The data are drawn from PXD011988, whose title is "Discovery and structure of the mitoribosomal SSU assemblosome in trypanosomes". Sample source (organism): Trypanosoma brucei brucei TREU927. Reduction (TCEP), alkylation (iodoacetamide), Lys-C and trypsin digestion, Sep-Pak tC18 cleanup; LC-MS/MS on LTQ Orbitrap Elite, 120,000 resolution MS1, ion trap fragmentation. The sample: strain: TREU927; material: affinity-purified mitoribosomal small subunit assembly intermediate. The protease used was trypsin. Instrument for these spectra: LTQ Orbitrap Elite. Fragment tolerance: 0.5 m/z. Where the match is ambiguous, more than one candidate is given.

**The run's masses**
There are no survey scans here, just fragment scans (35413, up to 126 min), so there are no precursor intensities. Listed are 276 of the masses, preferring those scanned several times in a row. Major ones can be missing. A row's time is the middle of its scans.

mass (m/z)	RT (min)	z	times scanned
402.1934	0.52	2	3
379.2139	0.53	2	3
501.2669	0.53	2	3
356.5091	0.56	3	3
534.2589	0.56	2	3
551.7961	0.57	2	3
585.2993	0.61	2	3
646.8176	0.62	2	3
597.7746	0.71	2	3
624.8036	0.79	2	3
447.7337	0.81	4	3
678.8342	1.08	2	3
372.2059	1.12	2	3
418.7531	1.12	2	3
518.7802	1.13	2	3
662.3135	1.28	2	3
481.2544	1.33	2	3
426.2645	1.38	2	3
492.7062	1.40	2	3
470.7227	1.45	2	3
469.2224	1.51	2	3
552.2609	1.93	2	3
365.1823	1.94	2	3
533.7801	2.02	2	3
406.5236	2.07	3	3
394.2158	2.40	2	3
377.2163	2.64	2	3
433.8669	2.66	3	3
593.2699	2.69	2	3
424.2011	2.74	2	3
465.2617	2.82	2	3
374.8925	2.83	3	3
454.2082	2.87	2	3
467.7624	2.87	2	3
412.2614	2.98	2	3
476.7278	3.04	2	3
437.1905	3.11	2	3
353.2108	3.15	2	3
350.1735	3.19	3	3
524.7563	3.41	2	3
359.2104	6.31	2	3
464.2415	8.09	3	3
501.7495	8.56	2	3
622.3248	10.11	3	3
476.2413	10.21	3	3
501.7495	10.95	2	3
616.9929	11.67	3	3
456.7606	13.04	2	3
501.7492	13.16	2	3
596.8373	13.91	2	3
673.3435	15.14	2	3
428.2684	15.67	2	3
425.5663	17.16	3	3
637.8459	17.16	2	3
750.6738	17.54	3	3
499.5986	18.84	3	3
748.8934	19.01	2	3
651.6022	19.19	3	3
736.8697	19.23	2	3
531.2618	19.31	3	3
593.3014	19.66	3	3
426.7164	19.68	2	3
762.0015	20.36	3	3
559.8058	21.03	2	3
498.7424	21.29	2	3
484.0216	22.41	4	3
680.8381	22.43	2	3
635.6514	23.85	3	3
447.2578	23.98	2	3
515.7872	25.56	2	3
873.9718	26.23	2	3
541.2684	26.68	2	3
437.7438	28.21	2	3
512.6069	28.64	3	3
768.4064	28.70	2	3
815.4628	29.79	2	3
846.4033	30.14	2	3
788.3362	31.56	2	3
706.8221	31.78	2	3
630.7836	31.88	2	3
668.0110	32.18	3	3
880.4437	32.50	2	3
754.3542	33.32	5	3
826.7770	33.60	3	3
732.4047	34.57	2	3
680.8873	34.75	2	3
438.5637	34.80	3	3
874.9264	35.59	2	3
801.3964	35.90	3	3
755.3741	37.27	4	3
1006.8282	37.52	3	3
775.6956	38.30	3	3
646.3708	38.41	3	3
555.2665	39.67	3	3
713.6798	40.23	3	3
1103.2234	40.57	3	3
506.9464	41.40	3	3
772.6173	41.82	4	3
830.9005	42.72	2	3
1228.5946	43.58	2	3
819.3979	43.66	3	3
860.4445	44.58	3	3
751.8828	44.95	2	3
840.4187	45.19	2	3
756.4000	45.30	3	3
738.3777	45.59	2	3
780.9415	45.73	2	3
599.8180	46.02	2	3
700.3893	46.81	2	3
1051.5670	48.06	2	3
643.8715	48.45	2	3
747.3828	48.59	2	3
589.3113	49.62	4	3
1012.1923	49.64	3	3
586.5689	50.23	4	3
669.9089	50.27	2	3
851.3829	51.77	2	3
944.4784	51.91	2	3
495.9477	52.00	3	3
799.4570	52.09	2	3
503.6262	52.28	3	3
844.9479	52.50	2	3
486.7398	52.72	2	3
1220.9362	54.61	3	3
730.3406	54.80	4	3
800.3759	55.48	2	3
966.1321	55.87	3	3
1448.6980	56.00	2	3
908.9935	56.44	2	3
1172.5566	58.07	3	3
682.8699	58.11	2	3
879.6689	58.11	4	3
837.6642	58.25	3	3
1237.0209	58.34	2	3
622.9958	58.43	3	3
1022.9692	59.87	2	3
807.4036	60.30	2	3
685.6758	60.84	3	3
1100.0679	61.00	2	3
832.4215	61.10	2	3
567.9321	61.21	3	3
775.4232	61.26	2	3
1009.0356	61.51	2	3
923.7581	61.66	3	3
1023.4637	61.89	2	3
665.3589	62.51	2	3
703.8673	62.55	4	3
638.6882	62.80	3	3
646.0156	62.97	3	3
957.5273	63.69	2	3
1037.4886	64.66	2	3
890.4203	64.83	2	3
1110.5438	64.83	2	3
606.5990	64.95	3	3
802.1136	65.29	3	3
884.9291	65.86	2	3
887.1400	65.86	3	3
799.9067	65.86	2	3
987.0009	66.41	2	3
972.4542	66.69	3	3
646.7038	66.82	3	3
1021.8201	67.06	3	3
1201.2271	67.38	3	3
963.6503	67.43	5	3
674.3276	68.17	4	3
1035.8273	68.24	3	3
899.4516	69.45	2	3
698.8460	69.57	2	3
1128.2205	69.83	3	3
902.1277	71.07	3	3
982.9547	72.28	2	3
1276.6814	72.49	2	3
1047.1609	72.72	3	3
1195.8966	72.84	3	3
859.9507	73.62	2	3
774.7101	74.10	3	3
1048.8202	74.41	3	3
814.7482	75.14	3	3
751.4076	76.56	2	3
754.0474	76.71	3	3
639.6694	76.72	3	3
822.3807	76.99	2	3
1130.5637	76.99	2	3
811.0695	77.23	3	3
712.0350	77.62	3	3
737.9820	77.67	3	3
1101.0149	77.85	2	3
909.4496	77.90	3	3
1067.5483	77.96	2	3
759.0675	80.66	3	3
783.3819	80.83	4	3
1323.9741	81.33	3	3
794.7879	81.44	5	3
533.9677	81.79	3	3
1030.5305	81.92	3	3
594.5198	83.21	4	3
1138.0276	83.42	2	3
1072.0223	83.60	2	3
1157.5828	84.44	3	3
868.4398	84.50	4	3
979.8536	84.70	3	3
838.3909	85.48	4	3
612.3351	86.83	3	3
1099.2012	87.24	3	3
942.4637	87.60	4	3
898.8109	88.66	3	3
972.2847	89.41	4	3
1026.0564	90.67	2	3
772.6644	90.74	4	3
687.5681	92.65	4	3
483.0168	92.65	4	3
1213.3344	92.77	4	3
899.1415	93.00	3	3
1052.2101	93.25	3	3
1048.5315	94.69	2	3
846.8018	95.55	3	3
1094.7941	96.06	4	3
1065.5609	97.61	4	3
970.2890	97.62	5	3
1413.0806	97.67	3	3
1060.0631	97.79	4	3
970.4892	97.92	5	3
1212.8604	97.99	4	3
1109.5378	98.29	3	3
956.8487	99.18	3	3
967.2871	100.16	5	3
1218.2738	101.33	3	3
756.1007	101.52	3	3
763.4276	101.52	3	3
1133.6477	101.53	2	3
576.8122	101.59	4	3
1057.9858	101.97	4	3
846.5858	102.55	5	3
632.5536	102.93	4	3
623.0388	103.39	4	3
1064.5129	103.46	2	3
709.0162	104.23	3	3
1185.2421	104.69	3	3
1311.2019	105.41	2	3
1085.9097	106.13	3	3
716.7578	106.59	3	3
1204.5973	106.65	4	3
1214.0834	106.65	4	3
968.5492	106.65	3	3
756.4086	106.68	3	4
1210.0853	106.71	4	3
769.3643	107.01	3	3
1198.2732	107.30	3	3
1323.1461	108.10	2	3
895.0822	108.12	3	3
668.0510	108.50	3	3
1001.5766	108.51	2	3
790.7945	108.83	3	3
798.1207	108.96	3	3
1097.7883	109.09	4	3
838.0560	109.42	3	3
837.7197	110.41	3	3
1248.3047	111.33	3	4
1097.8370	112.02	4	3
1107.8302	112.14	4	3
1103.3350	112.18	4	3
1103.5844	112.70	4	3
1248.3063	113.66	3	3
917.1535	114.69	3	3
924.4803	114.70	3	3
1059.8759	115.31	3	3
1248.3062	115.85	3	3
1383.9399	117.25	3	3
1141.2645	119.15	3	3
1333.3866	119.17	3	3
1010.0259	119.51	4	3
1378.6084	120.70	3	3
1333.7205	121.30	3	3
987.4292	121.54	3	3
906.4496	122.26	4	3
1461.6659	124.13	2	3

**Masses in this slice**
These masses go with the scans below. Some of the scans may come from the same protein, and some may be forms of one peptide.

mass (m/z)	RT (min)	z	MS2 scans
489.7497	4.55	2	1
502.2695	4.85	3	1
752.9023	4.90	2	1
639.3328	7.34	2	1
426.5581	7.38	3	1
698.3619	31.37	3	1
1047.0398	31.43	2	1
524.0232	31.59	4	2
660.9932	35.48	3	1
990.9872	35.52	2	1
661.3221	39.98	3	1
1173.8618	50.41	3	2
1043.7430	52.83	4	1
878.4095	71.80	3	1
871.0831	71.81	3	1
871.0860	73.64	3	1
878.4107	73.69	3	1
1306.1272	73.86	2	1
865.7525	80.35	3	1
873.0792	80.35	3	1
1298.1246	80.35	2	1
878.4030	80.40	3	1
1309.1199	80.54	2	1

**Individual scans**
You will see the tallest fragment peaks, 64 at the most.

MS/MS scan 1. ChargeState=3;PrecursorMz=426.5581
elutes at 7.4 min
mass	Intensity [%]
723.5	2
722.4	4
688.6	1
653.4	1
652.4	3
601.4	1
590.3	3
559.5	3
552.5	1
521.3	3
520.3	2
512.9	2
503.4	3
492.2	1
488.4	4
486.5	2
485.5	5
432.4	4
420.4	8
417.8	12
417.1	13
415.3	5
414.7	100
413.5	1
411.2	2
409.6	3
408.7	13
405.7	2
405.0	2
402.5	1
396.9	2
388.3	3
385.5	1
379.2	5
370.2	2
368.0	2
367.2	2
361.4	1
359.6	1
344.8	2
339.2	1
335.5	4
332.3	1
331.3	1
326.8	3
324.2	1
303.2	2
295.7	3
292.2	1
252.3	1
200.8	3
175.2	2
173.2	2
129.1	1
Candidate sequences:
1. RPIFSSSAEQR (confident)
Interpreted peaks:
  175.2 y_1
  295.7 y_5++
  344.8 b_6++
  367.2 b_3
  379.2 b_7-H2O++
  388.3 b_7++
  414.7 b_8-H2O++
  432.4 y_3
  488.4 b_9++
  503.4 y_4
  590.3 y_5

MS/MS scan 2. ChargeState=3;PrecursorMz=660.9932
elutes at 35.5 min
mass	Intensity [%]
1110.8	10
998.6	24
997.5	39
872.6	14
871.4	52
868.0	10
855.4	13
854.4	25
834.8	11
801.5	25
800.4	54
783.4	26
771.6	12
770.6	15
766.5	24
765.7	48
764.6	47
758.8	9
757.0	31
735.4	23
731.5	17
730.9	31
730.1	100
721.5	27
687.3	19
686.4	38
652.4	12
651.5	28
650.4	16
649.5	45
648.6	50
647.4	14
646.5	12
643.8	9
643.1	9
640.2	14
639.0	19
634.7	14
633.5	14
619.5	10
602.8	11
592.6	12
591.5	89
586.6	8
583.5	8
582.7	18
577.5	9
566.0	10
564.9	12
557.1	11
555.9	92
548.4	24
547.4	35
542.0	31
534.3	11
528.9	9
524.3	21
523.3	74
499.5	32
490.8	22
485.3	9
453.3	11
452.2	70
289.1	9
Candidate sequences:
1. NLNHALNYGIANYAYNR (confident)
Interpreted peaks:
  289.1 y_2
  452.2 y_3
  453.3 y_3 M+1
  499.5 b_9++
  523.3 y_4
  524.3 y_4 M+1
  555.9 b_10++
  591.5 b_11++
  602.8 y_10++
  648.6 b_12++
  686.4 y_5
  687.3 y_5 M+1
  730.1 b_13++
  765.7 b_14++
  783.4 y_6-NH3
  800.4 y_6
  801.5 y_6 M+1
  854.4 y_7-NH3
  855.4 y_7-NH3 M+1
  871.4 y_7
  872.6 y_7 M+1
  997.5 b_9
  998.6 b_9 M+1

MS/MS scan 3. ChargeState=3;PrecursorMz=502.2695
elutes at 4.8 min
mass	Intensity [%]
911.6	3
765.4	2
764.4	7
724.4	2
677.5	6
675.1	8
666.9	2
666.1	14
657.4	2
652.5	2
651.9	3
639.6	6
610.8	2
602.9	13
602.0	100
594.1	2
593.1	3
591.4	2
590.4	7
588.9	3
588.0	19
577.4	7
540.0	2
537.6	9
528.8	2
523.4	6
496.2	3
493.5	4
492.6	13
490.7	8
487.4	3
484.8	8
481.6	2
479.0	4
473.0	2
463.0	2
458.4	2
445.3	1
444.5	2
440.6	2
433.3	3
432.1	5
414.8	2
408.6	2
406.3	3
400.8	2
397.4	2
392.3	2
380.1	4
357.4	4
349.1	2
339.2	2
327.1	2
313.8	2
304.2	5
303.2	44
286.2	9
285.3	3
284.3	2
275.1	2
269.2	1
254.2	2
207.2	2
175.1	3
Compared with scan 1, the neutral mass is about 227.13 Da heavier. Shared peaks include that scan's y_1, y_3 and y_5. Moved by the same mass, divided by the ion's charge: that scan's b_6++ to 458.4 (b_8++ here), b_9++ to 602.0 (b_11++ here).
Candidate sequences:
1. ARRPIFSSSAEQR (confident)
Interpreted peaks:
  175.1 y_1
  286.2 y_2-NH3
  303.2 y_2
  414.8 b_7++
  432.1 y_3
  458.4 b_8++
  537.6 b_10++
  577.4 b_5-NH3
  590.4 y_5
  591.4 y_5 M+1
  602.0 b_11++
  639.6 y_11++
  666.1 b_12++
  677.5 y_6
  764.4 y_7
  765.4 y_7 M+1
  911.6 y_8

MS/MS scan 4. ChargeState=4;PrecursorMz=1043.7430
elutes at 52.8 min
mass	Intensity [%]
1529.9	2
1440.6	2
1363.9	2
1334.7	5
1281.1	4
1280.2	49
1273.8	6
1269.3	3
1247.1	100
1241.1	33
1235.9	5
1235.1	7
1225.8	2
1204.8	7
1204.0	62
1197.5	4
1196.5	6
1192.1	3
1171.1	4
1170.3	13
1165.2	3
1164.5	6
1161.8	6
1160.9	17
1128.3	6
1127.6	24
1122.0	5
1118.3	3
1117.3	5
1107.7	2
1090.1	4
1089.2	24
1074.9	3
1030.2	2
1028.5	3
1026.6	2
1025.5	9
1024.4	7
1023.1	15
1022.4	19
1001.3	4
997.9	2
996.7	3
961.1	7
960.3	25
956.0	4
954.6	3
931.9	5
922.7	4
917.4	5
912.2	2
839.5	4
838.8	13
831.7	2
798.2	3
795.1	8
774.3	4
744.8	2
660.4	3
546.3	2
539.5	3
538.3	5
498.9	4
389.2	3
Candidate sequences:
1. GNYVETQDSIWEEQTASGQ(deam)EGWSPATHADGLREGLPVR (probable)
Interpreted peaks:
  546.3 b_5-NH3
  660.4 y_12++
  795.1 y_15++
  838.8 y_16++
  960.3 y_18++
  996.7 y_9
  1022.4 y_28+++
  1089.2 y_20++
  1107.7 b_10
  1127.6 b_20++
  1160.9 y_22++
  1170.3 y_32+++
  1204.0 y_33+++
  1241.1 y_34-H2O+++
  1247.1 y_24++ or y_34+++
  1280.2 y_35+++

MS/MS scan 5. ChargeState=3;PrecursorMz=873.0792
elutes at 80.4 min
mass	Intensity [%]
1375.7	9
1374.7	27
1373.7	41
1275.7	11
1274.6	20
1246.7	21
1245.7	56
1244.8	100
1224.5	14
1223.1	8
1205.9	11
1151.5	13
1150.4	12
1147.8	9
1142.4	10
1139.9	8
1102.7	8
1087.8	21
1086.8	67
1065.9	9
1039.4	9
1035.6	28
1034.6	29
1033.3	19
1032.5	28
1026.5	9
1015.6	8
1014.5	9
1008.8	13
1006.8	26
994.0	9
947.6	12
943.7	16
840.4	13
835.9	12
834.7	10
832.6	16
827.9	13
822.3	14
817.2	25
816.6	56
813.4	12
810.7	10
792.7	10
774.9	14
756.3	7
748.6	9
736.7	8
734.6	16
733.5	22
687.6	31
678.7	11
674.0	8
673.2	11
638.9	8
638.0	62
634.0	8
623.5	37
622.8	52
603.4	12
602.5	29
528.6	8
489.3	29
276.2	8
Candidate sequences:
1. VAFQC(cam)DGTIMEVPISDVMIWQR, carrying a sodium ion in place of a proton (+21.982 Da) at an undetermined site (probable)
Interpreted peaks:
  489.3 y_3
  602.5 y_4
  603.4 y_4 M+1
  622.8 y_10++
  638.0 b_11++
  687.6 b_12++
  733.5 y_5
  792.7 b_14++
  813.4 y_13++
  832.6 y_6
  835.9 b_15++
  947.6 y_7
  1006.8 y_17++
  1008.8 b_18++
  1034.6 y_8
  1086.8 y_18++
  1147.8 y_9
  1244.8 y_10
  1245.7 y_10 M+1
  1274.6 b_11
  1275.7 b_11 M+1
  1373.7 b_12
  1374.7 b_12 M+1

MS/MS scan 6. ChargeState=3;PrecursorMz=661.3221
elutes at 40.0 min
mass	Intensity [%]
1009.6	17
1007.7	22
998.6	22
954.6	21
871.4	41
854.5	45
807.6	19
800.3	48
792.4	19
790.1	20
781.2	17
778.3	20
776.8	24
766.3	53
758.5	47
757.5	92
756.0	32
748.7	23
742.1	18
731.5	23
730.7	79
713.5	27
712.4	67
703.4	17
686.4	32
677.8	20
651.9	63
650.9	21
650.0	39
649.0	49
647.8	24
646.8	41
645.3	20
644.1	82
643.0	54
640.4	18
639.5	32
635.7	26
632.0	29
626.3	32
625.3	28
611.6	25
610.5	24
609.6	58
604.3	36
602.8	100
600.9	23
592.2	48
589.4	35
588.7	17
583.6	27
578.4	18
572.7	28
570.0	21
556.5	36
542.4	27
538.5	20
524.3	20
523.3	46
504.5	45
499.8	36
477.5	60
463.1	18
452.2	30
Candidate sequences:
1. NLNHALN(deam)YGIANYAYNR (possible)
2. N(deam)LNHALNYGIANYAYNR (unlikely)
3. NLN(deam)HALNYGIANYAYNR (unlikely)
Too few site-determining ions to place the modification firmly.
Interpreted peaks (best match):
  452.2 y_3
  499.8 b_9++
  523.3 y_4
  524.3 y_4 M+1
  556.5 b_10++
  592.2 b_11++
  602.8 y_10++
  649.0 b_12++
  686.4 y_5
  730.7 b_13++
  766.3 b_14++
  778.3 b_7
  800.3 y_6
  871.4 y_7
  998.6 b_9

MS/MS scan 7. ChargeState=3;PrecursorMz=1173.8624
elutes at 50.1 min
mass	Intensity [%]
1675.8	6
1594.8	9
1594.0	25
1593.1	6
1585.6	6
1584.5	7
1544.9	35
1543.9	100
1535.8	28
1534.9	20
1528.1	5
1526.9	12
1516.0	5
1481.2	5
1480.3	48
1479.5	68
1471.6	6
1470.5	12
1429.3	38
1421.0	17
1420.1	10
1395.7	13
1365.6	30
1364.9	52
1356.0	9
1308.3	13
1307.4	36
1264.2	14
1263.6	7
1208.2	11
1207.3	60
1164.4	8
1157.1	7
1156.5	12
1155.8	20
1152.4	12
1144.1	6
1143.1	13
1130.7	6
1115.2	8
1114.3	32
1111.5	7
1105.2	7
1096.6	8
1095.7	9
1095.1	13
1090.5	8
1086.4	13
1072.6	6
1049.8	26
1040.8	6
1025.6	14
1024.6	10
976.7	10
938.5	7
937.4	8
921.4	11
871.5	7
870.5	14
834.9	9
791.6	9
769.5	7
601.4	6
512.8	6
Candidate sequences:
1. GNYVETQDSIWEEQTASGQEGWSPATHADGLR (confident)
Interpreted peaks:
  512.8 y_10++
  769.5 y_7
  791.6 y_15++
  834.9 y_16++
  870.5 y_17++
  921.4 y_18++
  937.4 y_9
  1024.6 y_10
  1049.8 y_20++
  1090.5 b_10-NH3
  1105.2 y_21-H2O++
  1114.3 y_21++
  1155.8 b_21++
  1207.3 y_22++
  1263.6 y_23++
  1307.4 y_24++
  1364.9 y_25++
  1479.5 y_27++
  1534.9 y_28-H2O++
  1543.9 y_28++
  1593.1 y_29++

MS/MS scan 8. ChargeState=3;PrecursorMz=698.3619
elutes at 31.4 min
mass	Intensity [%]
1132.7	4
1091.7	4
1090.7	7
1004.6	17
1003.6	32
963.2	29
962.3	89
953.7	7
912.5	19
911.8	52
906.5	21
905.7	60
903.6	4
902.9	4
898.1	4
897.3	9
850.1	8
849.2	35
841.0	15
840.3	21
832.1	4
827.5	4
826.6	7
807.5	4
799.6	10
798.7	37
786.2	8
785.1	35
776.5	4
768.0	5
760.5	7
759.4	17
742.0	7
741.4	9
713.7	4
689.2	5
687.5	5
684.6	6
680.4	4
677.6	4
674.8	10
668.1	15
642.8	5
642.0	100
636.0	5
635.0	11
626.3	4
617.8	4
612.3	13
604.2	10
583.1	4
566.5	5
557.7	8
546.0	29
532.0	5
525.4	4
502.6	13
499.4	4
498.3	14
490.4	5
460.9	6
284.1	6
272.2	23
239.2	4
Candidate sequences:
1. AVIIQYHHQPFFNPEPR (confident)
Interpreted peaks:
  272.2 y_2
  498.3 y_4
  499.4 y_4 M+1
  502.6 y_8++
  525.4 b_5
  546.0 b_9++
  604.2 y_14+++
  612.3 y_5
  635.0 y_10++
  642.0 y_15+++
  668.1 b_11++
  674.8 y_16+++
  741.4 y_6-H2O or b_12++
  759.4 y_6
  760.5 y_6 M+1
  785.1 y_12++
  798.7 b_13++
  807.5 b_7-H2O
  849.2 y_13++
  905.7 y_14++
  906.5 y_7
  911.8 b_15++
  962.3 y_15++
  1003.6 y_8
  1004.6 y_8 M+1
  1090.7 b_9
  1091.7 b_9 M+1

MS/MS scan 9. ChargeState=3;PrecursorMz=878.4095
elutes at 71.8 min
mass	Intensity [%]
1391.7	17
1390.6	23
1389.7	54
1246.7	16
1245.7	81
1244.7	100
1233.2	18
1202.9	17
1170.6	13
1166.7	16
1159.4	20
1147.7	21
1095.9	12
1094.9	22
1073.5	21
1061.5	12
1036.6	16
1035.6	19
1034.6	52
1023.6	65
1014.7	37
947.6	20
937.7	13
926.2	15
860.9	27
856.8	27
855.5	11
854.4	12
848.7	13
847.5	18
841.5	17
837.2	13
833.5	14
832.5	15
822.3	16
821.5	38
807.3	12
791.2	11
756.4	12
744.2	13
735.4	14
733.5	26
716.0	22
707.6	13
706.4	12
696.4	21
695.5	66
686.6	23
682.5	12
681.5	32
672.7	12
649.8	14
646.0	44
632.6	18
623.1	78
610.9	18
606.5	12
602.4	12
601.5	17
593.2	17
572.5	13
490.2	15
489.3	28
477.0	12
Relative to scan 5, this peptide measures about 15.99 Da heavier. Shared peaks include scan 5's y_4, y_5, y_6, y_7, y_8, y_9, y_10 and y_10++. Moved by the same mass, divided by the ion's charge: that scan's b_11++ to 646.0, b_12 to 1389.7, b_12++ to 695.5, y_13++ to 821.5, y_17++ to 1014.7.
Candidate sequences:
1. VAFQC(cam)DGTIM(ox)EVPISDVMIWQR with a sodium ion in place of a proton (+21.982 Da) (unlocalised) (probable)
Interpreted peaks:
  489.3 y_3
  602.4 y_4
  606.5 b_5
  623.1 y_10++
  646.0 b_11++
  672.7 y_11++
  695.5 b_12++
  733.5 y_5
  744.2 b_13++
  821.5 y_13++
  832.5 y_6
  947.6 y_7
  1014.7 y_17++
  1034.6 y_8
  1035.6 y_8 M+1
  1094.9 y_18++
  1147.7 y_9
  1244.7 y_10
  1245.7 y_10 M+1
  1389.7 b_12
  1390.6 b_12 M+1

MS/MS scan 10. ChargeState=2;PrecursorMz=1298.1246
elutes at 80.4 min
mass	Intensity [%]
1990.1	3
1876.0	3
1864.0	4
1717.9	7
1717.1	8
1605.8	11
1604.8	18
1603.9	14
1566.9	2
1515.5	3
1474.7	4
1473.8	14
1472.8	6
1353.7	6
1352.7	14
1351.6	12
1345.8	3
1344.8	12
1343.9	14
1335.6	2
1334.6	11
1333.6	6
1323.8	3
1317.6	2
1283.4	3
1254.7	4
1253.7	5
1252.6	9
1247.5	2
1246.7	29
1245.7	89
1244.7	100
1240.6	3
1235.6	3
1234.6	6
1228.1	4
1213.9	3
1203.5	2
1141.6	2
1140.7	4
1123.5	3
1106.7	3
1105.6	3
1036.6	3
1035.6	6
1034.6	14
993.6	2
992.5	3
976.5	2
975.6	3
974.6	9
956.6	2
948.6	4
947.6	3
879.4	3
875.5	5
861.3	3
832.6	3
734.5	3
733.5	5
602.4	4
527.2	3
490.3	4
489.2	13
Compared with scan 5, this peptide measures about 21.98 Da lighter. Recurring here: scan 5's y_3, y_4, y_5, y_6, y_7, y_8 and y_10. Moved by the same mass: that scan's b_11 to 1252.6, b_12 to 1351.6.
Candidate sequences:
1. VAFQC(cam)DGTIMEVPISDVMIWQR (confident)
Interpreted peaks:
  489.2 y_3
  490.3 y_3 M+1
  602.4 y_4
  733.5 y_5
  734.5 y_5 M+1
  832.6 y_6
  861.3 b_8-H2O
  879.4 b_8
  947.6 y_7
  974.6 b_9-H2O
  992.5 b_9
  993.6 b_9 M+1
  1034.6 y_8
  1035.6 y_8 M+1
  1105.6 b_10-H2O
  1106.7 b_10-H2O M+1
  1123.5 b_10
  1234.6 b_11-H2O
  1244.7 y_10
  1245.7 y_10 M+1
  1252.6 b_11
  1253.7 b_11 M+1
  1323.8 a_12
  1333.6 b_12-H2O
  1334.6 b_12-NH3
  1335.6 b_12-NH3 M+1
  1343.9 y_11
  1344.8 y_11 M+1
  1351.6 b_12
  1472.8 y_12
  1603.9 y_13
  1990.1 y_17

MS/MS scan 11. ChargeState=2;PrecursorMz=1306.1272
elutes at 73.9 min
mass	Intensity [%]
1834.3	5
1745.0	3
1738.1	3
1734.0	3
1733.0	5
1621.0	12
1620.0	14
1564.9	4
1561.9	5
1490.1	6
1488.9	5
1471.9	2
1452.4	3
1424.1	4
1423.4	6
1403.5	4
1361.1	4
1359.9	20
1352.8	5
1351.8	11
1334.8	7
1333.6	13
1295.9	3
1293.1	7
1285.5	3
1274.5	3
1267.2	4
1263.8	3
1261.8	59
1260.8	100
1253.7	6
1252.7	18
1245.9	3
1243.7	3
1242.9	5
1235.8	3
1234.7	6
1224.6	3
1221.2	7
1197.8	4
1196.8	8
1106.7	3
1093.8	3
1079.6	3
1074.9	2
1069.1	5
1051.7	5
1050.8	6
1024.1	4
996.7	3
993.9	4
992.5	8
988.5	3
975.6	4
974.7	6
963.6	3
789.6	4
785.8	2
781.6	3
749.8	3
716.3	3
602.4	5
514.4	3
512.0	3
Against scan 10, this peptide measures about 16.01 Da heavier. Recurring here: that scan's b_9, b_11, b_12 and y_4. Moved by the same mass: that scan's y_7 to 963.6, y_8 to 1050.8, y_10 to 1260.8, y_11 to 1359.9, y_12 to 1488.9.
Candidate sequences:
1. VAFQC(cam)DGTIMEVPISDVM(ox)IWQR (probable)
Interpreted peaks:
  602.4 y_4
  963.6 y_7
  974.7 b_9-H2O
  992.5 b_9
  1050.8 y_8
  1106.7 b_10-NH3
  1221.2 y_20++
  1234.7 b_11-H2O
  1252.7 b_11
  1253.7 b_11 M+1
  1260.8 y_10
  1261.8 y_10 M+1
  1333.6 b_12-H2O
  1351.8 b_12
  1352.8 b_12 M+1
  1359.9 y_11
  1361.1 y_11 M+1
  1471.9 y_12-NH3
  1488.9 y_12
  1561.9 b_14
  1620.0 y_13
  1621.0 y_13 M+1
  1733.0 y_14
  1734.0 y_14 M+1

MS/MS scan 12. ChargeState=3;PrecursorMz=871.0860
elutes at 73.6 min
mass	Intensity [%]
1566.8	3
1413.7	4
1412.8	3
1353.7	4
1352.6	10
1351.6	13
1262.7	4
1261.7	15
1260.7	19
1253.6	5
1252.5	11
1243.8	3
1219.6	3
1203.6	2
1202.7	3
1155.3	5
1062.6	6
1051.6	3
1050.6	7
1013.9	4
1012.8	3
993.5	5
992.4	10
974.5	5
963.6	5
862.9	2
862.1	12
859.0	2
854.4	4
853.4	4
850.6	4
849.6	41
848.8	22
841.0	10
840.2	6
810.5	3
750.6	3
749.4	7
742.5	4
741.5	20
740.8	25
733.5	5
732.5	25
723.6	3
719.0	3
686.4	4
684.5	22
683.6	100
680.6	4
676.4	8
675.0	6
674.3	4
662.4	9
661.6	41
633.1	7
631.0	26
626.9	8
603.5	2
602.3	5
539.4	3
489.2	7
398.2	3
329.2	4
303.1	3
The same neutral mass as scan 11, at another charge and at about the same time. The peaks in common include that scan's b_9, b_11, b_12, y_4, y_7, y_8 and y_10.
Candidate sequences:
1. VAFQC(cam)DGTIMEVPISDVM(ox)IWQR (probable)
Interpreted peaks:
  489.2 y_3
  602.3 y_4
  603.5 y_4 M+1
  626.9 b_11++
  631.0 y_10++
  676.4 b_12++
  749.4 y_5
  810.5 y_13++
  963.6 y_7
  974.5 b_9-H2O
  992.4 b_9
  993.5 b_9 M+1
  1050.6 y_8
  1051.6 y_8 M+1
  1252.5 b_11
  1253.6 b_11 M+1
  1260.7 y_10
  1261.7 y_10 M+1
  1351.6 b_12
  1352.6 b_12 M+1

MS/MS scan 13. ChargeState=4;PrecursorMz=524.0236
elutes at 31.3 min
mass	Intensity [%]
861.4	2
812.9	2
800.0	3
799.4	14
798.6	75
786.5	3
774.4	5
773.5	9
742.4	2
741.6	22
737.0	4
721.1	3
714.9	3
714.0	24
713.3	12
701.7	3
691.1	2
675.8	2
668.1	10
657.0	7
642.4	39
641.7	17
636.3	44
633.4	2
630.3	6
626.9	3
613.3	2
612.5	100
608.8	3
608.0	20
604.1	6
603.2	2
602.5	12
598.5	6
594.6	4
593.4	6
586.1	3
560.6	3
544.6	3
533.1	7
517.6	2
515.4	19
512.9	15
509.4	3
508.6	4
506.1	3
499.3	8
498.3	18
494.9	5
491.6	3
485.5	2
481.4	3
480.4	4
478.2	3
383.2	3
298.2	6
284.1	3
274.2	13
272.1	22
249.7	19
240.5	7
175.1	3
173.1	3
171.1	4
The same neutral mass as scan 8, in a different charge state and at about the same time. The peaks in common include scan 8's b_11++, b_13++, y_2, y_4, y_5 and y_15+++.
Candidate sequences:
1. AVIIQYHHQPFFNPEPR (confident)
Interpreted peaks:
  171.1 b_2
  175.1 y_1
  249.7 y_4++
  272.1 y_2
  284.1 b_3
  498.3 y_4
  499.3 y_4 M+1
  608.0 b_15+++
  612.5 y_5
  641.7 y_15+++
  668.1 b_11++
  741.6 b_12++
  798.6 b_13++

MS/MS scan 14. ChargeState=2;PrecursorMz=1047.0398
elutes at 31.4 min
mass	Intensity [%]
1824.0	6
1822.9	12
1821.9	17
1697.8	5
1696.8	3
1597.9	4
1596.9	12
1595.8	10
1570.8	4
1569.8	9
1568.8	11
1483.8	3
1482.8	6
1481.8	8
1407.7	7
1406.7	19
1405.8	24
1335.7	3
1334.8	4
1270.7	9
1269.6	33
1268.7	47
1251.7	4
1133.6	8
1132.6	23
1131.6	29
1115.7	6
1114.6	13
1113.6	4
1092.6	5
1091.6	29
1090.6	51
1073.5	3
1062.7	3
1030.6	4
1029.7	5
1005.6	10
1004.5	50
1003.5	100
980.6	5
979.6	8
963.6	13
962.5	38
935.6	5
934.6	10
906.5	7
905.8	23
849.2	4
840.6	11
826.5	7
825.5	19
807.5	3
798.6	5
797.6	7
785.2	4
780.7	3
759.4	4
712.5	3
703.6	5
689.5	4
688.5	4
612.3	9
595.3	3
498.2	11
The same neutral mass as scan 8, at another charge and at about the same time. Shared peaks include scan 8's b_9, y_4, y_5, y_6, y_7, y_8 and y_14++.
Candidate sequences:
1. AVIIQYHHQPFFNPEPR (confident)
Interpreted peaks:
  498.2 y_4
  595.3 y_5-NH3
  612.3 y_5
  688.5 b_6
  703.6 y_11++
  759.4 y_6
  797.6 a_7
  807.5 b_7-H2O
  825.5 b_7
  826.5 b_7 M+1
  905.8 y_14++
  906.5 y_7
  934.6 a_8
  962.5 b_8
  963.6 b_8 M+1
  1003.5 y_8
  1004.5 y_8 M+1
  1062.7 a_9
  1073.5 b_9-NH3
  1090.6 b_9
  1091.6 b_9 M+1
  1113.6 y_9-H2O
  1114.6 y_9-NH3
  1115.7 y_9-NH3 M+1
  1131.6 y_9
  1132.6 y_9 M+1
  1251.7 y_10-NH3
  1268.7 y_10
  1269.6 y_10 M+1
  1334.8 b_11
  1335.7 b_11 M+1
  1405.8 y_11
  1406.7 y_11 M+1
  1481.8 b_12
  1482.8 b_12 M+1
  1568.8 y_12
  1569.8 y_12 M+1
  1595.8 b_13
  1596.9 b_13 M+1
  1696.8 y_13
  1821.9 b_15
  1822.9 b_15 M+1

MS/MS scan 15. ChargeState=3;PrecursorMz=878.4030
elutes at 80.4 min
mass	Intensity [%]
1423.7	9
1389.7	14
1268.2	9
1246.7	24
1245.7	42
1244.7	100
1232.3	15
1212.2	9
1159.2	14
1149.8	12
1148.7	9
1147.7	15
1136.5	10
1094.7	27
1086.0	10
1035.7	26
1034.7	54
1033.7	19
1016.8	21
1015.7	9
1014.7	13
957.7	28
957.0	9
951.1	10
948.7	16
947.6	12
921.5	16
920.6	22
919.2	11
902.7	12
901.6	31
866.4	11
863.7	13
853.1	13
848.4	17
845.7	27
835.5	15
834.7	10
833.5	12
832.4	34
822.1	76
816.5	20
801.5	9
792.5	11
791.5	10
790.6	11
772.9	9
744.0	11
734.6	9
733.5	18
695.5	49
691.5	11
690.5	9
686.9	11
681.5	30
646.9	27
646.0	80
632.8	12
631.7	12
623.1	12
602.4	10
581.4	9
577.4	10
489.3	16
Compared with scan 10, this peptide measures about 37.95 Da heavier. Recurring here: scan 10's y_3, y_4, y_5, y_6, y_7, y_8 and y_10. Shifted by that mass: scan 10's b_12 to 1389.7.
Candidate sequences:
1. VAFQC(cam)DGTIMEVPISDVMIWQR with a potassium ion in place of a proton (+37.956 Da) (unlocalised) (probable)
Interpreted peaks:
  489.3 y_3
  602.4 y_4
  623.1 y_10++
  646.0 b_11++
  695.5 b_12++
  733.5 y_5
  734.6 y_5 M+1
  744.0 b_13++
  832.4 y_6
  833.5 y_6 M+1
  901.6 b_16++
  947.6 y_7
  951.1 b_17++
  1014.7 y_17++
  1034.7 y_8
  1035.7 y_8 M+1
  1094.7 y_18++
  1147.7 y_9
  1148.7 y_9 M+1
  1232.3 y_20++
  1244.7 y_10
  1245.7 y_10 M+1
  1389.7 b_12

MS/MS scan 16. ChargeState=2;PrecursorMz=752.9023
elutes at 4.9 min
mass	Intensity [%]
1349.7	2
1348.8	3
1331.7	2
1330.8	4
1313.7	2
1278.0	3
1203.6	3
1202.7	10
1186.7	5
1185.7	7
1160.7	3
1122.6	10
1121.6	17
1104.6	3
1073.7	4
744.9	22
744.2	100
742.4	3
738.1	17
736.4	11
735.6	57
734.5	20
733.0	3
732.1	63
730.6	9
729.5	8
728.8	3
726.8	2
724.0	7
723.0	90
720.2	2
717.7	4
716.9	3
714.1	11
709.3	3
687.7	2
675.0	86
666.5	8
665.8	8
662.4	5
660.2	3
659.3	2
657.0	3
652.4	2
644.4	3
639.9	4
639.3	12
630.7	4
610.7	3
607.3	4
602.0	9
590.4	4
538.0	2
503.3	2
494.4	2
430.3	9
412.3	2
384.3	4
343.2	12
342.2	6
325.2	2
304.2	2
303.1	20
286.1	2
The same neutral mass as scan 3, at another charge and at about the same time. The peaks in common include scan 3's b_11++, b_12++, y_2, y_5 and y_11++.
Candidate sequences:
1. ARRPIFSSSAEQR (confident)
Interpreted peaks:
  286.1 y_2-NH3
  303.1 y_2
  384.3 b_3
  503.3 y_4
  590.4 y_5
  602.0 b_11++
  639.3 y_11++
  659.3 y_6-H2O
  665.8 b_12++
  744.2 parent-H2O++
  1073.7 b_10
  1104.6 y_10-NH3
  1121.6 y_10
  1122.6 y_10 M+1
  1185.7 b_11-NH3
  1186.7 b_11-NH3 M+1
  1202.7 b_11
  1203.6 b_11 M+1
  1313.7 b_12-NH3
  1330.8 b_12
  1331.7 b_12 M+1

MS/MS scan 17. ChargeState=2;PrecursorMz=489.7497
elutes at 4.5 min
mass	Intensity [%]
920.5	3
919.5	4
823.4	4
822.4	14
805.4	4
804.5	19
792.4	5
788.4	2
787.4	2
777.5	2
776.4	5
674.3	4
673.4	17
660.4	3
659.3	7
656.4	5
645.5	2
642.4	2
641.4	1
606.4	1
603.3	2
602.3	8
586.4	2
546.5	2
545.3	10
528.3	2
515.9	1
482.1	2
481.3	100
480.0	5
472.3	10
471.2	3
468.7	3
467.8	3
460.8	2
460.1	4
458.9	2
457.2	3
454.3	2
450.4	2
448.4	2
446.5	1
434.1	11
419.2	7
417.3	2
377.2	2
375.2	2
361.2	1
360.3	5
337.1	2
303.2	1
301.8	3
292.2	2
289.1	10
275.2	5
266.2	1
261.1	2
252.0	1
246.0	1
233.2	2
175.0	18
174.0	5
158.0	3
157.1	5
Candidate sequences:
1. RYNPAAMR (confident)
Interpreted peaks:
  157.1 y_1-H2O
  175.0 y_1
  289.1 y_2-NH3
  360.3 y_3-NH3
  361.2 y_3-NH3 M+1
  417.3 b_3-NH3
  434.1 b_3
  545.3 y_5
  546.5 y_5 M+1
  602.3 b_5
  603.3 b_5 M+1
  656.4 b_6-NH3
  659.3 y_6
  660.4 y_6 M+1
  673.4 b_6
  674.3 b_6 M+1
  776.4 a_7
  787.4 b_7-NH3
  804.5 b_7
  822.4 y_7
  823.4 y_7 M+1

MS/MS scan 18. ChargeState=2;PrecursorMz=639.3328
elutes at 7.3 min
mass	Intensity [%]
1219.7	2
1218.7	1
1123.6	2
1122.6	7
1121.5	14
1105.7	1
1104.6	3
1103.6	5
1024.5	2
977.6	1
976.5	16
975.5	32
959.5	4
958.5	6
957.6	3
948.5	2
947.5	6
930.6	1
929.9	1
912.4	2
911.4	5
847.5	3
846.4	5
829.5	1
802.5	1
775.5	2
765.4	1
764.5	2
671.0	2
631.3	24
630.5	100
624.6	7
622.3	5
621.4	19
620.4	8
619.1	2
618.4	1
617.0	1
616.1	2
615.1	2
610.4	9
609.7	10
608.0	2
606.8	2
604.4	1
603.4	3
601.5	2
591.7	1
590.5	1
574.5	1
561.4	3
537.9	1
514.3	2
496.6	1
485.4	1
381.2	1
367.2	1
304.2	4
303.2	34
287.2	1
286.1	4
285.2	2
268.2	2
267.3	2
Compared with scan 16, the neutral mass is about 227.14 Da lighter. Shared peaks include that scan's y_2 and y_10. Moved by the same mass: that scan's b_10 to 846.4 (b_8 here), b_11 to 975.5 (b_9 here).
Candidate sequences:
1. RPIFSSSAEQR (confident)
Interpreted peaks:
  285.2 y_2-H2O
  286.1 y_2-NH3
  303.2 y_2
  514.3 b_4
  561.4 y_10++
  630.5 parent-H2O++
  846.4 b_8
  847.5 b_8 M+1
  911.4 y_8
  912.4 y_8 M+1
  947.5 a_9
  957.6 b_9-H2O
  958.5 b_9-NH3
  959.5 b_9-NH3 M+1
  975.5 b_9
  976.5 b_9 M+1
  1024.5 y_9
  1121.5 y_10
  1122.6 y_10 M+1

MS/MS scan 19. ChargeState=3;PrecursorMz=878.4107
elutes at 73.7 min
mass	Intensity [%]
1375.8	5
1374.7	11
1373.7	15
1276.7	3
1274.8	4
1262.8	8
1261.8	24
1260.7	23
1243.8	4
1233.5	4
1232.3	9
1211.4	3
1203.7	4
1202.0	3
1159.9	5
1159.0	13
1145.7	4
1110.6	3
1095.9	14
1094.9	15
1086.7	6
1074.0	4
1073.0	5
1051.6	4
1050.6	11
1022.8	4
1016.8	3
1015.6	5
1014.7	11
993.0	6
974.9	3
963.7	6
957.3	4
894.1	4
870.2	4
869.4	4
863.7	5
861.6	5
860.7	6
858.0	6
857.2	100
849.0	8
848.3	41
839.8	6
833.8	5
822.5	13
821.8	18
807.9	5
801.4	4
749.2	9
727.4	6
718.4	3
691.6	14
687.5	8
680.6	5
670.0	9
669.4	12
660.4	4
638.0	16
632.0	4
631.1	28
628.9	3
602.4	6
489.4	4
The same precursor as scan 9, but 2 min later. A modification may sit on another residue here, which would move the fragments between the two sites. Recurring here: that scan's y_3, y_4, y_13++, y_17++ and y_18++.
Candidate sequences:
1. VAFQC(cam)DGTIMEVPISDVM(ox)IWQR with a sodium ion in place of a proton (+21.982 Da); the site is not settled (probable)
Interpreted peaks:
  489.4 y_3
  602.4 y_4
  631.1 y_10++
  638.0 b_11++
  680.6 y_11++
  687.5 b_12++
  749.2 y_5
  821.8 y_13++
  848.3 y_6
  957.3 y_16++
  963.7 y_7
  1014.7 y_17++
  1050.6 y_8
  1051.6 y_8 M+1
  1073.0 b_19++
  1094.9 y_18++
  1232.3 y_20++
  1260.7 y_10
  1274.8 b_11
  1373.7 b_12
  1374.7 b_12 M+1

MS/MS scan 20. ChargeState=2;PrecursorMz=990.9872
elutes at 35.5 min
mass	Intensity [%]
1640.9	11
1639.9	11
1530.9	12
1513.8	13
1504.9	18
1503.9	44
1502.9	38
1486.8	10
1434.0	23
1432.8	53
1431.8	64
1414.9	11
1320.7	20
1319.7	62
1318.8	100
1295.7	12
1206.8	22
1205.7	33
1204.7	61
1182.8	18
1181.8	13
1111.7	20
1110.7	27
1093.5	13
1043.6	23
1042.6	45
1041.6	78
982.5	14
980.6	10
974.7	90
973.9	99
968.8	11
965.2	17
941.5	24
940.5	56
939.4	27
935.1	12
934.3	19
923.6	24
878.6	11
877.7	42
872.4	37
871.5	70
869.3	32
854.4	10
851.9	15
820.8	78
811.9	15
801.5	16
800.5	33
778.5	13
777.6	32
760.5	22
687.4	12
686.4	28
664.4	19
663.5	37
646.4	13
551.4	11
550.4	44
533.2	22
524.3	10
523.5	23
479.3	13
The same neutral mass as scan 2, at another charge and at about the same time. Shared peaks include scan 2's y_4, y_5, y_6 and y_7.
Candidate sequences:
1. NLNHALNYGIANYAYNR (confident)
Interpreted peaks:
  479.3 b_4
  523.5 y_4
  524.3 y_4 M+1
  550.4 b_5
  551.4 b_5 M+1
  646.4 b_6-NH3
  663.5 b_6
  664.4 b_6 M+1
  686.4 y_5
  687.4 y_5 M+1
  760.5 b_7-NH3
  777.6 b_7
  778.5 b_7 M+1
  800.5 y_6
  801.5 y_6 M+1
  820.8 y_14++
  854.4 y_7-NH3
  871.5 y_7
  872.4 y_7 M+1
  877.7 y_15++
  923.6 b_8-NH3
  934.3 y_16++
  940.5 b_8
  941.5 b_8 M+1
  980.6 b_9-NH3
  1041.6 y_9
  1042.6 y_9 M+1
  1110.7 b_10
  1111.7 b_10 M+1
  1181.8 b_11
  1204.7 y_10
  1205.7 y_10 M+1
  1295.7 b_12
  1318.8 y_11
  1319.7 y_11 M+1
  1431.8 y_12
  1432.8 y_12 M+1
  1502.9 y_13
  1503.9 y_13 M+1
  1639.9 y_14
  1640.9 y_14 M+1

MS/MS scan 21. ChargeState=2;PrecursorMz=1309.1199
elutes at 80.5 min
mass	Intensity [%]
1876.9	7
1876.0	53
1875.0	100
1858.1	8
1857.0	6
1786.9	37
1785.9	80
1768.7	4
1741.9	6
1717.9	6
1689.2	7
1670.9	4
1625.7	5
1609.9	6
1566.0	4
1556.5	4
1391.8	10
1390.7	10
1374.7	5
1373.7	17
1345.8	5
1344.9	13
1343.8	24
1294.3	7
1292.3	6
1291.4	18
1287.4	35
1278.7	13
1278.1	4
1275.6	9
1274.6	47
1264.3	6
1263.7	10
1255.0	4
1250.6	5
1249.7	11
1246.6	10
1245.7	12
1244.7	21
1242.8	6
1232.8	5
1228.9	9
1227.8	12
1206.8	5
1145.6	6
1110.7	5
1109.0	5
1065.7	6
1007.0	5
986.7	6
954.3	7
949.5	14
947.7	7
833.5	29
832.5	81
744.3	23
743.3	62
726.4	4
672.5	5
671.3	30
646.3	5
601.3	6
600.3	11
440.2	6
Candidate sequences:
1. VAFQC(cam)DGTIMEVPISDVMIWQR, carrying a sodium ion in place of a proton (+21.982 Da) at an undetermined site (possible)
Interpreted peaks:
  726.4 b_6-NH3
  743.3 b_6
  744.3 b_6 M+1
  832.5 y_6
  833.5 y_6 M+1
  947.7 y_7
  1145.6 b_10
  1244.7 y_10
  1245.7 y_10 M+1
  1274.6 b_11
  1275.6 b_11 M+1
  1343.8 y_11
  1344.9 y_11 M+1
  1373.7 b_12
  1374.7 b_12 M+1
  1670.9 b_15
  1768.7 b_16-NH3
  1785.9 b_16
  1786.9 b_16 M+1
  1857.0 y_16-H2O
  1875.0 y_16
  1876.0 y_16 M+1

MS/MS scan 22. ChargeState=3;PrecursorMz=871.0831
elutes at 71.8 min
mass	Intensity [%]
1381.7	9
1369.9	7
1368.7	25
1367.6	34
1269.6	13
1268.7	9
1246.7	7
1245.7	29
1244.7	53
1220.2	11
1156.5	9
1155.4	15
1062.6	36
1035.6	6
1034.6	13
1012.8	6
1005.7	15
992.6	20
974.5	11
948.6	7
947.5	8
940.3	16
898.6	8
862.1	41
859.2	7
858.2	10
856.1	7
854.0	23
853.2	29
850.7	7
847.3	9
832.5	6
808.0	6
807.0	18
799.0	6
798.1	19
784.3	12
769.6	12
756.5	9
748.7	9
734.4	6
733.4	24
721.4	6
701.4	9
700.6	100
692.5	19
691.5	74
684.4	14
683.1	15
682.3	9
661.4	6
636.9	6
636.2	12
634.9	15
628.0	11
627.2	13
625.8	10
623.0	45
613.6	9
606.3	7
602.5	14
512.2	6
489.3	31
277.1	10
Same precursor as scan 12, but 2 min earlier. A modification may sit on another residue here, which would move the fragments between the two sites. The peaks in common include that scan's b_9, y_3 and y_4.
Candidate sequences:
1. VAFQC(cam)DGTIM(ox)EVPISDVMIWQR (confident)
Interpreted peaks:
  489.3 y_3
  602.5 y_4
  606.3 b_5
  623.0 y_10++
  625.8 b_11-H2O++
  634.9 b_11++
  684.4 b_12++
  721.4 b_6
  733.4 y_5
  734.4 y_5 M+1
  832.5 y_6
  940.3 b_17++
  947.5 y_7
  974.5 b_9-H2O
  992.6 b_9
  1005.7 b_18++
  1034.6 y_8
  1035.6 y_8 M+1
  1155.4 b_20++
  1244.7 y_10
  1245.7 y_10 M+1
  1268.7 b_11
  1367.6 b_12
  1368.7 b_12 M+1

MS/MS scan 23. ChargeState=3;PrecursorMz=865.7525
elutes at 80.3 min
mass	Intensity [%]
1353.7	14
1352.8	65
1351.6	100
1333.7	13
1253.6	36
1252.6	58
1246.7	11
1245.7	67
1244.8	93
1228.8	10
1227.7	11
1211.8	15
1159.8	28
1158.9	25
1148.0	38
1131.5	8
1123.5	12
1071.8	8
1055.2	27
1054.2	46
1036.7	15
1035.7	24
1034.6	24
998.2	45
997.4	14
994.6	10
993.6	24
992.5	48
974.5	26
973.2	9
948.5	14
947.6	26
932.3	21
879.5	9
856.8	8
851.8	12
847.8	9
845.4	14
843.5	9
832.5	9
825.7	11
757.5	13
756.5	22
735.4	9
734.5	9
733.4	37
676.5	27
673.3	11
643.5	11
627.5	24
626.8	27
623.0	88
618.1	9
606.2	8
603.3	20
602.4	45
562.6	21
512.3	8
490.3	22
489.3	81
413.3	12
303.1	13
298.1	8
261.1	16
Same neutral mass as scan 10, in a different charge state and at about the same time. Recurring here: that scan's b_12, y_3, y_4, y_5, y_6, y_7, y_8 and y_10.
Candidate sequences:
1. VAFQC(cam)DGTIMEVPISDVMIWQR (confident)
Interpreted peaks:
  303.1 y_2
  489.3 y_3
  490.3 y_3 M+1
  602.4 y_4
  603.3 y_4 M+1
  606.2 b_5
  623.0 y_10++
  626.8 b_11++
  676.5 b_12++
  733.4 y_5
  734.5 y_5 M+1
  832.5 y_6
  879.5 b_8
  932.3 b_17++
  947.6 y_7
  948.5 y_7 M+1
  974.5 b_9-H2O
  992.5 b_9
  993.6 b_9 M+1
  997.4 b_18++
  1034.6 y_8
  1054.2 b_19++
  1123.5 b_10
  1227.7 y_10-NH3
  1228.8 y_10-NH3 M+1
  1244.8 y_10
  1245.7 y_10 M+1
  1252.6 b_11
  1253.6 b_11 M+1
  1333.7 b_12-H2O
  1351.6 b_12
  1352.8 b_12 M+1

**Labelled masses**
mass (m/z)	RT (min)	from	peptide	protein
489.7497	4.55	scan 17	RYNPAAMR	30M24.380
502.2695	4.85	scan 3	ARRPIFSSSAEQR	30M24.380
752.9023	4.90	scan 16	ARRPIFSSSAEQR	30M24.380
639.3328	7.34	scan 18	RPIFSSSAEQR	30M24.380
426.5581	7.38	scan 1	RPIFSSSAEQR	30M24.380
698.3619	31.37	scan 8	AVIIQYHHQPFFNPEPR	30M24.380
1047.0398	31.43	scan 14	AVIIQYHHQPFFNPEPR	30M24.380
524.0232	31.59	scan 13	AVIIQYHHQPFFNPEPR	30M24.380
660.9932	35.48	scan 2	NLNHALNYGIANYAYNR	30M24.380
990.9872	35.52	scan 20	NLNHALNYGIANYAYNR	30M24.380
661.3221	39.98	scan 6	NLNHALN(deam)YGIANYAYNR (site uncertain)	30M24.380
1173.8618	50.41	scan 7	GNYVETQDSIWEEQTASGQEGWSPATHADGLR	30M24.380
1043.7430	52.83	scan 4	GNYVETQDSIWEEQTASGQ(deam)EGWSPATHADGLREGLPVR	30M24.380
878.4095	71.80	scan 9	VAFQC(cam)DGTIM(ox)EVPISDVMIWQR plus a sodium ion in place of a proton (+21.982 Da), site not determined	30M24.380
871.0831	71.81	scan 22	VAFQC(cam)DGTIM(ox)EVPISDVMIWQR	30M24.380
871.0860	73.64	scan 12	VAFQC(cam)DGTIMEVPISDVM(ox)IWQR	30M24.380
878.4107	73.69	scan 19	VAFQC(cam)DGTIMEVPISDVM(ox)IWQR plus a sodium ion in place of a proton (+21.982 Da), site not determined	30M24.380
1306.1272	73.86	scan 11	VAFQC(cam)DGTIMEVPISDVM(ox)IWQR	30M24.380
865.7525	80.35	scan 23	VAFQC(cam)DGTIMEVPISDVMIWQR	30M24.380
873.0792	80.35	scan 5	VAFQC(cam)DGTIMEVPISDVMIWQR, carrying a sodium ion in place of a proton (+21.982 Da) at an undetermined site	30M24.380
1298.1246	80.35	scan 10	VAFQC(cam)DGTIMEVPISDVMIWQR	30M24.380
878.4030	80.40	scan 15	VAFQC(cam)DGTIMEVPISDVMIWQR plus a potassium ion in place of a proton (+37.956 Da), site not determined	30M24.380
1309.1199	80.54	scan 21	VAFQC(cam)DGTIMEVPISDVMIWQR with a sodium ion in place of a proton (+21.982 Da); the site is not settled (only a guess)	30M24.380, if the peptide is right

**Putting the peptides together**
- Scans 1, 2, 3, 4, 5, 6, 7, 8, 9, 10, 11, 12, 13, 14, 15, 16, 17, 18, 19, 20, 22 and 23: 8 peptides of Uncharacterized protein (30M24.380, Q586P5). These scans cover residues 825-892, 900-916, 920-941 and 956-963 of its 1181 residues. Scan 21 may belong here too.